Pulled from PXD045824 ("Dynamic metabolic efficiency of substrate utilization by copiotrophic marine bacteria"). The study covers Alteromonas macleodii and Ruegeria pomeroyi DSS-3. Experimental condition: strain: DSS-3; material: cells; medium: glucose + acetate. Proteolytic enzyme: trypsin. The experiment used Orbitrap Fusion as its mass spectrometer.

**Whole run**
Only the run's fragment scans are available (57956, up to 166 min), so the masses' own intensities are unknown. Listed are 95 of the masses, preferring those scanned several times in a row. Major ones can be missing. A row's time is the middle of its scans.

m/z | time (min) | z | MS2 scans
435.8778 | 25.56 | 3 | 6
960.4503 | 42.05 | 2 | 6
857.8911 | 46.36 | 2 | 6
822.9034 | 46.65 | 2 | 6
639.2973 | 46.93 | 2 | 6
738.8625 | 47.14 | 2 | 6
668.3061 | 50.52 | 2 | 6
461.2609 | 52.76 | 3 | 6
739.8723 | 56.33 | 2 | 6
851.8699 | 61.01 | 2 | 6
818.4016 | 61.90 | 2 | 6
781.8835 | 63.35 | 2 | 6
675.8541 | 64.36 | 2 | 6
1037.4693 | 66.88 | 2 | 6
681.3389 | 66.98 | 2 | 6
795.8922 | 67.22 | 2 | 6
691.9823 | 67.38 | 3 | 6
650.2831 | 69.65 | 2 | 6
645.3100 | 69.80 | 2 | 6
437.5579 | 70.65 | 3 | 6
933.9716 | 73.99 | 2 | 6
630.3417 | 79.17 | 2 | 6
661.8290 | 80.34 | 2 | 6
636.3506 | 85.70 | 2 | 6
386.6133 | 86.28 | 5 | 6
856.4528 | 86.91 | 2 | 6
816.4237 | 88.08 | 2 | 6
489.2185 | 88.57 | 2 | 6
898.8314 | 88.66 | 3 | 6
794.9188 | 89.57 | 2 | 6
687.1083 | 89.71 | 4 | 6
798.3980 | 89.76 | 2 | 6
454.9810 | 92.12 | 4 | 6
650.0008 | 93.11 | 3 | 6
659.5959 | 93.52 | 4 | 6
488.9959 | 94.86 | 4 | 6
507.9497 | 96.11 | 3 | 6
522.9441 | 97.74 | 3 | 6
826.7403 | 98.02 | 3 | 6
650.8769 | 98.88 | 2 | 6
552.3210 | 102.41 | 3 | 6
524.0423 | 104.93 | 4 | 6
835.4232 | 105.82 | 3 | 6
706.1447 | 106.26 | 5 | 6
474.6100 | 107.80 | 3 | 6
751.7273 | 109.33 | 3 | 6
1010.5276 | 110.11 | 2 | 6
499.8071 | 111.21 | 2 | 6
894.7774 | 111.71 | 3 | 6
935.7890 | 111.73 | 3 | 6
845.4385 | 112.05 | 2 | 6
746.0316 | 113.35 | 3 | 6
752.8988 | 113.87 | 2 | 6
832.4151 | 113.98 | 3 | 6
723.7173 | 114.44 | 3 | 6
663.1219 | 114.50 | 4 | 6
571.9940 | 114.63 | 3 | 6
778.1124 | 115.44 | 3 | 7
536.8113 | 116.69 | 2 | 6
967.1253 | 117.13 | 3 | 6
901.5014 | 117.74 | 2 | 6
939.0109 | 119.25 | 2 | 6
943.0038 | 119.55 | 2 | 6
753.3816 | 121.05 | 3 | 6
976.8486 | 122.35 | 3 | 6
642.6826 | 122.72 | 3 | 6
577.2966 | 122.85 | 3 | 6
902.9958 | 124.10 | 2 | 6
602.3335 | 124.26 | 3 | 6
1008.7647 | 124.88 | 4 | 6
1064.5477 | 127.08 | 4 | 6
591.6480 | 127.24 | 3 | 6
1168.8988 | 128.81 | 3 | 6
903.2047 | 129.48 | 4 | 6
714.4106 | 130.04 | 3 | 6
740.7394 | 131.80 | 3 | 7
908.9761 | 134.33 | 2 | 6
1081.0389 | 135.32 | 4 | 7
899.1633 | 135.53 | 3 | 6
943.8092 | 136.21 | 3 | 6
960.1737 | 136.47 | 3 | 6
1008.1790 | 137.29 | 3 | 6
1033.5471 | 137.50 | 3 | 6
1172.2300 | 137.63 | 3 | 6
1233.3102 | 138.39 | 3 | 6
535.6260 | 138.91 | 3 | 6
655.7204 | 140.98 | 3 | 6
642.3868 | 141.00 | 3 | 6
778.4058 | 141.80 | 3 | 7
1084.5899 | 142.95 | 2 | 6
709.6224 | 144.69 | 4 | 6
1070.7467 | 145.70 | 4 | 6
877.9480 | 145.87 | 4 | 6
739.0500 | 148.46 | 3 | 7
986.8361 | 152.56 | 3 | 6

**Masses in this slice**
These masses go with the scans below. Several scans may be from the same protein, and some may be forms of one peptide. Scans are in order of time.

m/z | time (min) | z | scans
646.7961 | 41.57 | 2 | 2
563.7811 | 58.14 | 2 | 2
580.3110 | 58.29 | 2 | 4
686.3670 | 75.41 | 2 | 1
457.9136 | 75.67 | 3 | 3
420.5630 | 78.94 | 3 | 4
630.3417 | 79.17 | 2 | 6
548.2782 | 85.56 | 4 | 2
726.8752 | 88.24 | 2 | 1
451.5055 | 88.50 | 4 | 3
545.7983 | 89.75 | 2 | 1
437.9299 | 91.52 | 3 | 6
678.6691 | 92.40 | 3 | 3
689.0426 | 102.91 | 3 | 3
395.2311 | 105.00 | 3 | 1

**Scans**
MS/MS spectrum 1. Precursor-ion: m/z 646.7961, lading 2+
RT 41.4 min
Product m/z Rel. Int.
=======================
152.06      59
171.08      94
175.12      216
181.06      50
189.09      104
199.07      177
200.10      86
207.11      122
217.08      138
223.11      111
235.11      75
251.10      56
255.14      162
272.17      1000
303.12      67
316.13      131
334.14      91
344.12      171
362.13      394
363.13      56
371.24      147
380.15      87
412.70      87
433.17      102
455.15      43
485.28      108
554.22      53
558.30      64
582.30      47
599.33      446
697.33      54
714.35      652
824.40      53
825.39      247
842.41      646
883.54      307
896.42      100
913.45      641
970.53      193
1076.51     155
Assignments: 175.12 [y1] | 272.17 [y2] | 371.24 [y3] | 485.28 [y4] | 599.33 [y5] | 714.35 [y6] | 842.41 [y7] | 913.45 [y8] | 1076.51 [y9] | 217.08 [b2] | 380.15 [b3] | 255.14 [y2-NH3] | 582.30 [y5-NH3] | 697.33 [y6-NH3] | 824.40 [y7-H2O] | 825.39 [y7-NH3] | 412.70 [y7-H2O++] | 896.42 [y8-NH3] | 199.07 [b2-H2O] | 362.13 [b3-H2O] | 433.17 [b4-H2O] | 189.09 [a2] | 200.10 [internal AQ] | 207.11 [internal YA-CO] | 223.11 [internal SY-CO] | 235.11 [internal YA] | 251.10 [internal SY]
Match: ESYAQDNNVPR (99%)
Protein: Ribonuclease D (rnd, Q5LRG1)

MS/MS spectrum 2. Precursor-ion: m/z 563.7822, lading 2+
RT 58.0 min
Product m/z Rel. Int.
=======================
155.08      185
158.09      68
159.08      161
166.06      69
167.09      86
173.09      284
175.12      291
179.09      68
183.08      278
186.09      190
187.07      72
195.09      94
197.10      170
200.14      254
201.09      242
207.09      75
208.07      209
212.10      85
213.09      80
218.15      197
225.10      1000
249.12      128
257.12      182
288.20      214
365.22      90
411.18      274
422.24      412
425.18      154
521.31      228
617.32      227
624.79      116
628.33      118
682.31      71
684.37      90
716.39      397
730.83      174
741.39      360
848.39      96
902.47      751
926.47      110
Assignments: 175.12 [y1] | 288.20 [y2] | 617.32 [y5] | 716.39 [y6] | 902.47 [y7] | 225.10 [b2] | 411.18 [b3] | 158.09 [y1-NH3] | 207.09 [b2-H2O] | 197.10 [a2] | 173.09 [internal AE-CO] | 183.08 [internal AE-H2O] | 201.09 [internal AE]
Match: SHWVAEELR (85%) / EAGQGYVGFAK (5%)
Protein: Ribonuclease D (rnd, Q5LRG1)

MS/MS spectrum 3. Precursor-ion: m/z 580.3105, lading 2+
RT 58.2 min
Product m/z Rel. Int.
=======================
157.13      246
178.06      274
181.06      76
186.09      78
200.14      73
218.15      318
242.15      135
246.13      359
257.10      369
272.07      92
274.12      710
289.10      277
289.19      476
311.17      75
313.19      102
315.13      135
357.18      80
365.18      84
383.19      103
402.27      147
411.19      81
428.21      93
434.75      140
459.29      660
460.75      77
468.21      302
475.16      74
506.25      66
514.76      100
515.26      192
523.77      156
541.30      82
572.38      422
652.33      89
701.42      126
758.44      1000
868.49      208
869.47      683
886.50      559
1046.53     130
Assignments: 218.15 [y2] | 289.19 [y3] | 402.27 [y4] | 459.29 [y5] | 572.38 [y6] | 701.42 [y7] | 758.44 [y8] | 886.50 [y9] | 1046.53 [y10] | 523.77 [y10++] | 274.12 [b2] | 200.14 [y2-H2O] | 868.49 [y9-H2O] | 869.47 [y9-NH3] | 434.75 [y9-H2O++] | 514.76 [y10-H2O++] | 515.26 [y10-NH3++] | 246.13 [a2] | 186.09 [internal QG] | 242.15 [internal GLA] | 289.10 [internal C[Carbamidomethyl]Q] | 313.19 [internal GLAA] | 315.13 [internal QGE] | 357.18 [internal GEIG] | 428.21 [internal QGEI] | 475.16 [internal C[Carbamidomethyl]QGE]
Match: LC[Carbamidomethyl]QGEIGLAAK (99%)
Protein: Ribonuclease D (rnd, Q5LRG1)

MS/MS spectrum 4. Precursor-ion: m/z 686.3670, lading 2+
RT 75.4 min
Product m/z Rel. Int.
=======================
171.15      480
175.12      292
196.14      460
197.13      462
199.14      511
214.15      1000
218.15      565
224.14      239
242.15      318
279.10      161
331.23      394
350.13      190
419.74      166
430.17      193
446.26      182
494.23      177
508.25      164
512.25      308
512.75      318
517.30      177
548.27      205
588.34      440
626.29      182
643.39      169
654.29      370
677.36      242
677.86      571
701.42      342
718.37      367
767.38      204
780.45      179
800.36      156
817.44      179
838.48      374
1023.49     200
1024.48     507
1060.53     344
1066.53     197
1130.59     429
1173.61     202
Assignments: 218.15 [y2] | 331.23 [y3] | 446.26 [y4] | 517.30 [y5] | 588.34 [y6] | 701.42 [y7] | 838.48 [y8] | 419.74 [y8++] | 1130.59 [y10] | 242.15 [b2] | 224.14 [b2-H2O] | 654.29 [b5-NH3] | 767.38 [b6-NH3] | 1023.49 [b9-H2O] | 1024.48 [b9-NH3] | 512.25 [b9-H2O++] | 512.75 [b9-NH3++] | 214.15 [a2] | 677.36 [p-H2O++] | 677.86 [p-NH3++] | 430.17 [internal YEH]
Match: QIYEHLAADLAK (99%)
Protein: Ribonuclease D (rnd, Q5LRG1)
Likely also present: VVIGGEVGLSDQAK (2+), giving 199.14 [b2] | 548.27 [y5] | 718.37 [y7] | 817.44 [y8] | 1060.53 [y11] | 1173.61 [y12]

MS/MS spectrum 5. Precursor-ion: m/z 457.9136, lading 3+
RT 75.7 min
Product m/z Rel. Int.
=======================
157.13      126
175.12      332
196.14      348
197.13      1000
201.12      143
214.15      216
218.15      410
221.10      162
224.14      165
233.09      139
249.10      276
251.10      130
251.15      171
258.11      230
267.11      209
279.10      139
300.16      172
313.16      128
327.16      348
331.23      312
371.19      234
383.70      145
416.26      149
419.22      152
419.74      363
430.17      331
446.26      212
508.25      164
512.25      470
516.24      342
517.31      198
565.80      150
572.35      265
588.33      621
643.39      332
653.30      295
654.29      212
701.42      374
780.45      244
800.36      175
Same neutral mass as scan 4, in a different charge state and at about the same time. Recurring here: that scan's y2, y3, y4, y6, y7 and y8++.
Assignments: 218.15 [y2] | 331.23 [y3] | 446.26 [y4] | 588.33 [y6] | 701.42 [y7] | 419.74 [y8++] | 565.80 [y10++] | 201.12 [y2-NH3] | 224.14 [b2-H2O] | 516.24 [b4-H2O] | 653.30 [b5-H2O] | 654.29 [b5-NH3] | 327.16 [b5-H2O++] | 383.70 [b6-H2O++] | 419.22 [b7-H2O++] | 512.25 [b9-H2O++] | 214.15 [a2] | 249.10 [internal EH-H2O] | 251.15 [internal HL] | 258.11 [internal AAD] | 267.11 [internal EH] | 300.16 [internal ADL] | 371.19 [internal LAAD] | 430.17 [internal YEH]
Match: QIYEHLAADLAK (99%)
Protein: Ribonuclease D (rnd, Q5LRG1)

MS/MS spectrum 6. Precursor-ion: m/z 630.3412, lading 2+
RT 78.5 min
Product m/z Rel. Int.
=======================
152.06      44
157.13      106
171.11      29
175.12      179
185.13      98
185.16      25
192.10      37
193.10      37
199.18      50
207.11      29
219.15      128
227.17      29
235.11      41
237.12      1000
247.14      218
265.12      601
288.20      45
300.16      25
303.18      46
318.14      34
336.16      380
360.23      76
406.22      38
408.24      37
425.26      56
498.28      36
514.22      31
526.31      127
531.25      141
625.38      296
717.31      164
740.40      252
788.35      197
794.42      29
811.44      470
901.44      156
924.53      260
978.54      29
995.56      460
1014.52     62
Assignments: 175.12 [y1] | 288.20 [y2] | 425.26 [y3] | 526.31 [y4] | 625.38 [y5] | 740.40 [y6] | 811.44 [y7] | 406.22 [y7++] | 924.53 [y8] | 995.56 [y9] | 498.28 [y9++] | 265.12 [b2] | 336.16 [b3] | 408.24 [y3-NH3] | 794.42 [y7-NH3] | 978.54 [y9-NH3] | 318.14 [b3-H2O] | 237.12 [a2] | 157.13 [internal AL-CO] | 185.13 [internal AL] | 207.11 [internal YA-CO] | 235.11 [internal YA] | 300.16 [internal LAD]
Match: TYALADVTHLR (99%)
Protein: Ribonuclease D (rnd, Q5LRG1)

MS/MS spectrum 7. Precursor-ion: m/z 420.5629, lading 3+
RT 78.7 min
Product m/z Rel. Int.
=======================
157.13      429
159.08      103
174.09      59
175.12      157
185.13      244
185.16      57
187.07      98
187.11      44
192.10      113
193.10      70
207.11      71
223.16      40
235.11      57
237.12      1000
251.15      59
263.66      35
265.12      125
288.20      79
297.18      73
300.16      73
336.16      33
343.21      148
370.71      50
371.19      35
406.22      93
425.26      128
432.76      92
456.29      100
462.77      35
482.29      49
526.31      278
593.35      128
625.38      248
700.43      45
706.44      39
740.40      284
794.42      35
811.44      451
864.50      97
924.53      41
Same neutral mass as scan 6, at another charge and at about the same time. The peaks in common include that scan's y2, y3, y4, y5, y6, y7, y7++ and y8.
Assignments: 175.12 [y1] | 288.20 [y2] | 425.26 [y3] | 526.31 [y4] | 263.66 [y4++] | 625.38 [y5] | 740.40 [y6] | 370.71 [y6++] | 811.44 [y7] | 406.22 [y7++] | 924.53 [y8] | 462.77 [y8++] | 265.12 [b2] | 336.16 [b3] | 794.42 [y7-NH3] | 237.12 [a2] | 157.13 [internal AL-CO] | 159.08 [internal AD-CO] | 185.13 [internal AL] | 187.07 [internal AD] | 207.11 [internal YA-CO] | 223.16 [internal HL-CO] | 235.11 [internal YA] | 251.15 [internal HL] | 300.16 [internal LAD] | 371.19 [internal ALAD]
Match: TYALADVTHLR (99%)
Protein: Ribonuclease D (rnd, Q5LRG1)

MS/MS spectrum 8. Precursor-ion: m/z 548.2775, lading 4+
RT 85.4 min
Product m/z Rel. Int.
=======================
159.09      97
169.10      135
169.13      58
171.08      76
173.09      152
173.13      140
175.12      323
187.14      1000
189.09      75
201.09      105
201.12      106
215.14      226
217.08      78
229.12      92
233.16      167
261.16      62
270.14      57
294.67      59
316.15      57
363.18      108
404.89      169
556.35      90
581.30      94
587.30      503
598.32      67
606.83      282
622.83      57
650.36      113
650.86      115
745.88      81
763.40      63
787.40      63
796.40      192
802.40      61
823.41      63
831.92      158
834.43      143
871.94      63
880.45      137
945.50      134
Assignments: 175.12 [y1] | 294.67 [y4++] | 606.83 [y9++] | 404.89 [y9+++] | 745.88 [y11++] | 796.40 [y12++] | 831.92 [y13++] | 880.45 [y14++] | 587.30 [y14+++] | 215.14 [b2] | 598.32 [y9-NH3++] | 787.40 [y12-H2O++] | 823.41 [y13-NH3++] | 871.94 [y14-NH3++] | 581.30 [b6-H2O] | 187.14 [a2] | 169.10 [internal PA] | 173.09 [internal AT] | 189.09 [internal TD-CO] | 201.09 [internal EA] | 201.12 [internal DI-CO] | 217.08 [internal TD] | 229.12 [internal DI] | 270.14 [internal PAT] | 159.09 [W immonium]
Match: TLTDPATYDIRPEEAWRR (90%)
Protein: Ribonuclease D (rnd, Q5LRG1)

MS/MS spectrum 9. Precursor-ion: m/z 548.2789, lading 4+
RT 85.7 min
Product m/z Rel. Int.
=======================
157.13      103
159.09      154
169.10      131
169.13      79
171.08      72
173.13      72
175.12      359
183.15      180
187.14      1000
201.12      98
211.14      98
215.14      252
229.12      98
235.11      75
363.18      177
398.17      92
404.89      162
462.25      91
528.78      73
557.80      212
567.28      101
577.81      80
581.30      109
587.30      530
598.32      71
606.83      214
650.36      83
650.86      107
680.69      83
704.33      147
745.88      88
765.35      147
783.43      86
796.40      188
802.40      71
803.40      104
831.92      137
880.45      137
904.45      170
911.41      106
Same precursor as scan 8 and at about the same time. The peaks in common include that scan's y1, y9++, y9+++, y11++, y12++, y13++, y14++ and y14+++.
Assignments: 175.12 [y1] | 606.83 [y9++] | 404.89 [y9+++] | 745.88 [y11++] | 796.40 [y12++] | 831.92 [y13++] | 880.45 [y14++] | 587.30 [y14+++] | 215.14 [b2] | 598.32 [y9-NH3++] | 581.30 [b6-H2O] | 187.14 [a2] | 169.10 [internal PA] | 201.12 [internal DI-CO] | 229.12 [internal DI] | 159.09 [W immonium]
Match: TLTDPATYDIRPEEAWRR (90%)
Protein: Ribonuclease D (rnd, Q5LRG1)
Likely also present: EQKPGQDFFPLTVHYQEK (4+), giving 567.28 [y4] | 704.33 [y5] | 803.40 [y6] | 904.45 [y7]

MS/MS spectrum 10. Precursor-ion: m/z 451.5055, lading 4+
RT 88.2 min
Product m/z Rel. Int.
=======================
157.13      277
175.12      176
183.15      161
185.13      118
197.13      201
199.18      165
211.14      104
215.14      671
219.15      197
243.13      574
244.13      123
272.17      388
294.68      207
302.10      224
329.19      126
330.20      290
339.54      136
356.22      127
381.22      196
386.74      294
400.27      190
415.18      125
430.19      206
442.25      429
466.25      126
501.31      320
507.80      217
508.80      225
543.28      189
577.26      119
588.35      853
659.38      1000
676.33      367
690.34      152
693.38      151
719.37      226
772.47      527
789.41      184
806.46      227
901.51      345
Assignments: 175.12 [y1] | 272.17 [y2] | 400.27 [y3] | 501.31 [y4] | 588.35 [y5] | 294.68 [y5++] | 659.38 [y6] | 330.20 [y6++] | 772.47 [y7] | 386.74 [y7++] | 901.51 [y8] | 507.80 [y9++] | 676.33 [b6] | 789.41 [b7] | 442.25 [y8-H2O++] | 219.15 [a2] | 157.13 [internal AL-CO] | 185.13 [internal AL] | 215.14 [internal IE-CO] | 243.13 [internal IE] | 244.13 [internal KD] | 302.10 [internal DDA] | 356.22 [internal LIE] | 415.18 [internal DDAL] | 430.19 [internal KDDA]
Match: VFKDDALIELASTKPR (99%)
Protein: Ribonuclease D (rnd, Q5LRG1)

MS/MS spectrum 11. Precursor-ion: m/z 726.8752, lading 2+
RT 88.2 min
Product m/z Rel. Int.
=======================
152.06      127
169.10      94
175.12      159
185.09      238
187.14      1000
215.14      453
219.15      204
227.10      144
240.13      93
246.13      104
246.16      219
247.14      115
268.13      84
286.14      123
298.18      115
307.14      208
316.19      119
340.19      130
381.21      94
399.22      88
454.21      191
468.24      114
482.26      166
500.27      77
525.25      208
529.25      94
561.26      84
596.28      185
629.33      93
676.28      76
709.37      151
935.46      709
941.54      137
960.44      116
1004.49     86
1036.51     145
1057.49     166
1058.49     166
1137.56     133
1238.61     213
Assignments: 307.14 [y2] | 454.21 [y3] | 525.25 [y4] | 596.28 [y5] | 709.37 [y6] | 935.46 [y8] | 468.24 [y8++] | 1036.51 [y9] | 1137.56 [y10] | 1238.61 [y11] | 215.14 [b2] | 316.19 [b3] | 298.18 [b3-H2O] | 399.22 [b4-H2O] | 500.27 [b5-H2O] | 187.14 [a2] | 227.10 [internal PE] | 340.19 [internal PEL] | 482.26 [internal PELAA] | 629.33 [internal PELAAF]
Match: TLTTTPELAAFC[Carbamidomethyl]K (99%)
Protein: Ribonuclease D (rnd, Q5LRG1)

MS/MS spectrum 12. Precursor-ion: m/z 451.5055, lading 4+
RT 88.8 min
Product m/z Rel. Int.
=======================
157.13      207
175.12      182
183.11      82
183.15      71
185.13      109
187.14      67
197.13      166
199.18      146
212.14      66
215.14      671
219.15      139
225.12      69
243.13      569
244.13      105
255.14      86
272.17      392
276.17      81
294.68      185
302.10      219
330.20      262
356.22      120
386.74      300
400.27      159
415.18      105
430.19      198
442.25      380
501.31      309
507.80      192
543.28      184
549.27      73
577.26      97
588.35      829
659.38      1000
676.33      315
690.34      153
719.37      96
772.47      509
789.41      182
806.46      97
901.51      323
The same precursor as scan 10. Recurring here: that scan's y5, y5++, y6, y6++, y7, y7++, y8 and y9++.
Assignments: 175.12 [y1] | 272.17 [y2] | 400.27 [y3] | 501.31 [y4] | 588.35 [y5] | 294.68 [y5++] | 659.38 [y6] | 330.20 [y6++] | 772.47 [y7] | 386.74 [y7++] | 901.51 [y8] | 507.80 [y9++] | 676.33 [b6] | 789.41 [b7] | 255.14 [y2-NH3] | 442.25 [y8-H2O++] | 219.15 [a2] | 157.13 [internal AL-CO] | 185.13 [internal AL] | 215.14 [internal IE-CO] | 225.12 [internal IE-H2O] | 243.13 [internal IE] | 276.17 [internal FK] | 302.10 [internal DDA] | 356.22 [internal LIE] | 415.18 [internal DDAL] | 430.19 [internal KDDA]
Match: VFKDDALIELASTKPR (99%)
Protein: Ribonuclease D (rnd, Q5LRG1)

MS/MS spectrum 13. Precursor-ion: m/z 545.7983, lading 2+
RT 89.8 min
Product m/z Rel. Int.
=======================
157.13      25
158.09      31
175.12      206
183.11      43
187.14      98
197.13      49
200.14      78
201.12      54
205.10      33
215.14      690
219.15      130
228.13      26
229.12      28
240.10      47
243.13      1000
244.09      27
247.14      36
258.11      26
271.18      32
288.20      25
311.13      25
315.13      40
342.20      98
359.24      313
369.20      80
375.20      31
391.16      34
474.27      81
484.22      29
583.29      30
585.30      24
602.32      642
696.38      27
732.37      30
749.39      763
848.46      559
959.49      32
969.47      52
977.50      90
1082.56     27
Assignments: 175.12 [y1] | 288.20 [y2] | 359.24 [y3] | 474.27 [y4] | 602.32 [y6] | 749.39 [y7] | 375.20 [y7++] | 848.46 [y8] | 977.50 [y9] | 243.13 [b2] | 342.20 [b3] | 158.09 [y1-NH3] | 271.18 [y2-NH3] | 585.30 [y6-NH3] | 959.49 [y9-H2O] | 215.14 [a2] | 201.12 [internal EV-CO] | 205.10 [internal FG] | 219.15 [internal VF-CO] | 229.12 [internal EV] | 244.09 [internal GAD] | 247.14 [internal VF] | 258.11 [internal ADA] | 315.13 [internal GADA] | 391.16 [internal FGAD]
Match: LEVFGADALR (99%)
Protein: Ribonuclease D (rnd, Q5LRG1)
Likely also present: NLEQALGTDLVDHGR (3+), giving 228.13 [b2] | 369.20 [y3] | 484.22 [y4] | 583.29 [y5] | 696.38 [y6] | 969.47 [y9] | 1082.56 [y10]

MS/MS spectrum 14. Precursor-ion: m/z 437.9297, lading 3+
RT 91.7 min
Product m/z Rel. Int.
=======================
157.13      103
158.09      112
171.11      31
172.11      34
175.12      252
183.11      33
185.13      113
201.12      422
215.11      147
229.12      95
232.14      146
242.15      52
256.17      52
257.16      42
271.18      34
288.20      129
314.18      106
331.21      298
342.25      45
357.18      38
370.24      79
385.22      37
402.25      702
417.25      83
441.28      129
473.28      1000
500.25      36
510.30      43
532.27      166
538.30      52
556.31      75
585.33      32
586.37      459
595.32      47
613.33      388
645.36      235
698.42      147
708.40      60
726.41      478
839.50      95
Assignments: 175.12 [y1] | 232.14 [y2] | 331.21 [y3] | 402.25 [y4] | 473.28 [y5] | 586.37 [y6] | 257.16 [b3] | 370.24 [b4] | 441.28 [b5] | 556.31 [b6] | 613.33 [b7] | 726.41 [b8] | 839.50 [b9] | 158.09 [y1-NH3] | 215.11 [y2-NH3] | 314.18 [y3-NH3] | 385.22 [y4-NH3] | 538.30 [b6-H2O] | 595.32 [b7-H2O] | 708.40 [b8-H2O] | 342.25 [a4] | 585.33 [a7] | 698.42 [a8] | 157.13 [internal AI-CO] | 171.11 [internal GI] | 185.13 [internal AI] | 242.15 [internal GAI] | 256.17 [internal AIA] | 357.18 [internal IADG]
Match: KGAIADGILAAVGR (99%)
Protein: Ribonuclease D (rnd, Q5LRG1)

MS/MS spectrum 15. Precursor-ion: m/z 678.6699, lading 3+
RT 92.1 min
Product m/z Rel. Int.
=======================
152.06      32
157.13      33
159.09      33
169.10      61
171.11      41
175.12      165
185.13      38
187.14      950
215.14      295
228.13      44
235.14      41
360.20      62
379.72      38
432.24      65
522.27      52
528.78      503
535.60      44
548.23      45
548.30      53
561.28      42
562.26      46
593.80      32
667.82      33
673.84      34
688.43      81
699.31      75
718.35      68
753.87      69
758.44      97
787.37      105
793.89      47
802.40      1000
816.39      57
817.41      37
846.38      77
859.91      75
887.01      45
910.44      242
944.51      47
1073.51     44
Compared with scan 8, the neutral mass is about 156.09 Da lighter. Shared peaks include scan 8's b2 and y1. Moved by the same mass, divided by the ion's charge: that scan's y9++ to 528.78 (y8++ here), y11++ to 667.82 (y10++ here), y12++ to 718.35 (y11++ here), y13++ to 753.87 (y12++ here), y14++ to 802.40 (y13++ here).
Assignments: 175.12 [y1] | 432.24 [y3] | 561.28 [y4] | 787.37 [y6] | 528.78 [y8++] | 667.82 [y10++] | 718.35 [y11++] | 753.87 [y12++] | 802.40 [y13++] | 859.91 [y14++] | 910.44 [y15++] | 215.14 [b2] | 793.89 [y13-NH3++] | 1073.51 [b10-H2O] | 187.14 [a2] | 169.10 [internal PA] | 548.23 [internal PATYD] | 159.09 [W immonium]
Match: TLTDPATYDIRPEEAWR (99%)
Protein: Ribonuclease D (rnd, Q5LRG1)

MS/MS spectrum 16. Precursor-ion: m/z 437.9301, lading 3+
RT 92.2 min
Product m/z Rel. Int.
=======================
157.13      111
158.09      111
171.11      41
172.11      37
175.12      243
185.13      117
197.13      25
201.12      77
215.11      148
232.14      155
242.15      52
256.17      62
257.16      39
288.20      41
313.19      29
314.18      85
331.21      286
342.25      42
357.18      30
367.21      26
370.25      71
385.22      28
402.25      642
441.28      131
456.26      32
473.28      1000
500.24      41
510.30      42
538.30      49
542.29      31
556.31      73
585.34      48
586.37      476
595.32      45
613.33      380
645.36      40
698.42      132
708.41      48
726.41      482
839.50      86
The same precursor as scan 14. Shared peaks include that scan's b8, b9, y1, y2, y3, y4, y5 and y6.
Assignments: 175.12 [y1] | 232.14 [y2] | 331.21 [y3] | 402.25 [y4] | 473.28 [y5] | 586.37 [y6] | 257.16 [b3] | 370.25 [b4] | 441.28 [b5] | 556.31 [b6] | 613.33 [b7] | 726.41 [b8] | 839.50 [b9] | 158.09 [y1-NH3] | 215.11 [y2-NH3] | 314.18 [y3-NH3] | 385.22 [y4-NH3] | 456.26 [y5-NH3] | 538.30 [b6-H2O] | 595.32 [b7-H2O] | 342.25 [a4] | 585.34 [a7] | 698.42 [a8] | 157.13 [internal AI-CO] | 171.11 [internal GI] | 185.13 [internal AI] | 242.15 [internal GAI] | 256.17 [internal AIA] | 313.19 [internal GAIA] | 357.18 [internal IADG]
Match: KGAIADGILAAVGR (99%)
Protein: Ribonuclease D (rnd, Q5LRG1)

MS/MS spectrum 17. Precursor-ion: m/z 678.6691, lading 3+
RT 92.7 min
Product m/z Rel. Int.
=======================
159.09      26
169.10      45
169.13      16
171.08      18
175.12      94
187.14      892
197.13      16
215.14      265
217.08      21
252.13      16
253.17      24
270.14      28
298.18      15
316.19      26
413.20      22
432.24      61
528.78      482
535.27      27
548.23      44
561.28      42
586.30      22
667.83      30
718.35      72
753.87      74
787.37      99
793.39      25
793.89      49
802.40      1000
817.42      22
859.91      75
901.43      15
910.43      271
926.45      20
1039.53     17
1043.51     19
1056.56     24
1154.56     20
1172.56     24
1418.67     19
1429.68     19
Same precursor as scan 15. Recurring here: scan 15's y6, y8++, y10++, y11++, y12++, y13++, y14++ and y15++.
Assignments: 175.12 [y1] | 432.24 [y3] | 561.28 [y4] | 787.37 [y6] | 1056.56 [y8] | 528.78 [y8++] | 586.30 [y9++] | 667.83 [y10++] | 718.35 [y11++] | 753.87 [y12++] | 802.40 [y13++] | 859.91 [y14++] | 910.43 [y15++] | 215.14 [b2] | 316.19 [b3] | 926.45 [y7-NH3] | 1039.53 [y8-NH3] | 1154.56 [y9-NH3] | 1418.67 [y11-NH3] | 793.39 [y13-H2O++] | 793.89 [y13-NH3++] | 901.43 [y15-H2O++] | 197.13 [b2-H2O] | 298.18 [b3-H2O] | 413.20 [b4-H2O] | 187.14 [a2] | 169.10 [internal PA] | 217.08 [internal TD] | 252.13 [internal PAT-H2O] | 270.14 [internal PAT] | 548.23 [internal PATYD] | 159.09 [W immonium]
Match: TLTDPATYDIRPEEAWR (99%)
Protein: Ribonuclease D (rnd, Q5LRG1)

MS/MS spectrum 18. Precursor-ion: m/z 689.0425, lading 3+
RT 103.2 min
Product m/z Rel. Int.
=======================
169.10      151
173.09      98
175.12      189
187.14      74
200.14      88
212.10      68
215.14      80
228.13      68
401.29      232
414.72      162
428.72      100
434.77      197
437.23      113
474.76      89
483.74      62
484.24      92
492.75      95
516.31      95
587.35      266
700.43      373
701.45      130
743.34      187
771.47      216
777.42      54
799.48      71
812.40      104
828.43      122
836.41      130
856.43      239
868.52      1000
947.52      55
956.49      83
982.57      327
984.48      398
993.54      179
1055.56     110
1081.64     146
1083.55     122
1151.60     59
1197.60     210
Assignments: 175.12 [y1] | 401.29 [y3] | 516.31 [y4] | 587.35 [y5] | 700.43 [y6] | 771.47 [y7] | 868.52 [y8] | 434.77 [y8++] | 982.57 [y9] | 1081.64 [y10] | 173.09 [b2] | 743.34 [b7] | 856.43 [b8] | 428.72 [b8++] | 984.48 [b9] | 492.75 [b9++] | 1083.55 [b10] | 1197.60 [b11] | 483.74 [b9-H2O++] | 484.24 [b9-NH3++] | 828.43 [a8] | 956.49 [a9] | 1055.56 [a10] | 169.10 [internal PA] | 200.14 [internal NL-CO] | 212.10 [internal NP] | 228.13 [internal NL]
Match: ATNGRENLQVNPALADLLR (99%)
Protein: Ribonuclease D (rnd, Q5LRG1)

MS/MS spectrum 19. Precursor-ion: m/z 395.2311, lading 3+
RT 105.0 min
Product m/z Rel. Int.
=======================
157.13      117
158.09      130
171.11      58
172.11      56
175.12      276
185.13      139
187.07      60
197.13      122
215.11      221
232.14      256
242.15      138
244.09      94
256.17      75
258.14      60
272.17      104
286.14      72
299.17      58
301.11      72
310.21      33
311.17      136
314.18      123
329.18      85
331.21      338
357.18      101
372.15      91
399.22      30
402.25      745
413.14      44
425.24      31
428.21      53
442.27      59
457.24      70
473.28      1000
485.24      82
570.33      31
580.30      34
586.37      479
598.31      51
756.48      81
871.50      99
Compared with scan 14, this peptide measures about 128.10 Da lighter. The peaks in common include scan 14's y1, y2, y3, y4, y5 and y6. Moved by the same mass: scan 14's b4 to 242.15 (b3 here), b6 to 428.21 (b5 here), b7 to 485.24 (b6 here).
Assignments: 175.12 [y1] | 232.14 [y2] | 331.21 [y3] | 402.25 [y4] | 473.28 [y5] | 586.37 [y6] | 756.48 [y8] | 871.50 [y9] | 242.15 [b3] | 428.21 [b5] | 485.24 [b6] | 158.09 [y1-NH3] | 215.11 [y2-NH3] | 314.18 [y3-NH3] | 580.30 [b7-H2O] | 457.24 [a6] | 157.13 [internal AI-CO] | 171.11 [internal GI] | 185.13 [internal AI] | 187.07 [internal AD] | 244.09 [internal ADG] | 256.17 [internal AIA] | 286.14 [internal DGI] | 299.17 [internal AAVG] | 357.18 [internal IADG] | 399.22 [internal DGIL]
Match: GAIADGILAAVGR (99%)
Protein: Ribonuclease D (rnd, Q5LRG1)

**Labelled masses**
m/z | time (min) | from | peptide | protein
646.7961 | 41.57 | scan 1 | ESYAQDNNVPR | rnd
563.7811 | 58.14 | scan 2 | SHWVAEELR | rnd
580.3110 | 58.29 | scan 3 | LC[Carbamidomethyl]QGEIGLAAK | rnd
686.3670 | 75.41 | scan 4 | QIYEHLAADLAK | rnd
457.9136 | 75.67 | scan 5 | QIYEHLAADLAK | rnd
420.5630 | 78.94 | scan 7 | TYALADVTHLR | rnd
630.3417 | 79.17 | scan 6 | TYALADVTHLR | rnd
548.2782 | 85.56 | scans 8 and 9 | TLTDPATYDIRPEEAWRR | rnd
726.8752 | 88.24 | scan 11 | TLTTTPELAAFC[Carbamidomethyl]K | rnd
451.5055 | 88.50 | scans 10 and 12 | VFKDDALIELASTKPR | rnd
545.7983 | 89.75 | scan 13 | LEVFGADALR | rnd
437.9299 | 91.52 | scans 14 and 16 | KGAIADGILAAVGR | rnd
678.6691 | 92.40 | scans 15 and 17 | TLTDPATYDIRPEEAWR | rnd
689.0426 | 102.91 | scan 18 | ATNGRENLQVNPALADLLR | rnd
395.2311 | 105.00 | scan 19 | GAIADGILAAVGR | rnd

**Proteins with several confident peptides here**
- Scans 1, 2, 3, 4, 5, 6, 7, 8, 9, 10, 11, 12, 13, 14, 15, 16, 17, 18 and 19: 13 peptides of Ribonuclease D (rnd, Q5LRG1). These scans cover residues 3-15, 153-175, 179-205, 227-237, 240-255, 272-285, 297-315 and 356-376 of its 385 residues.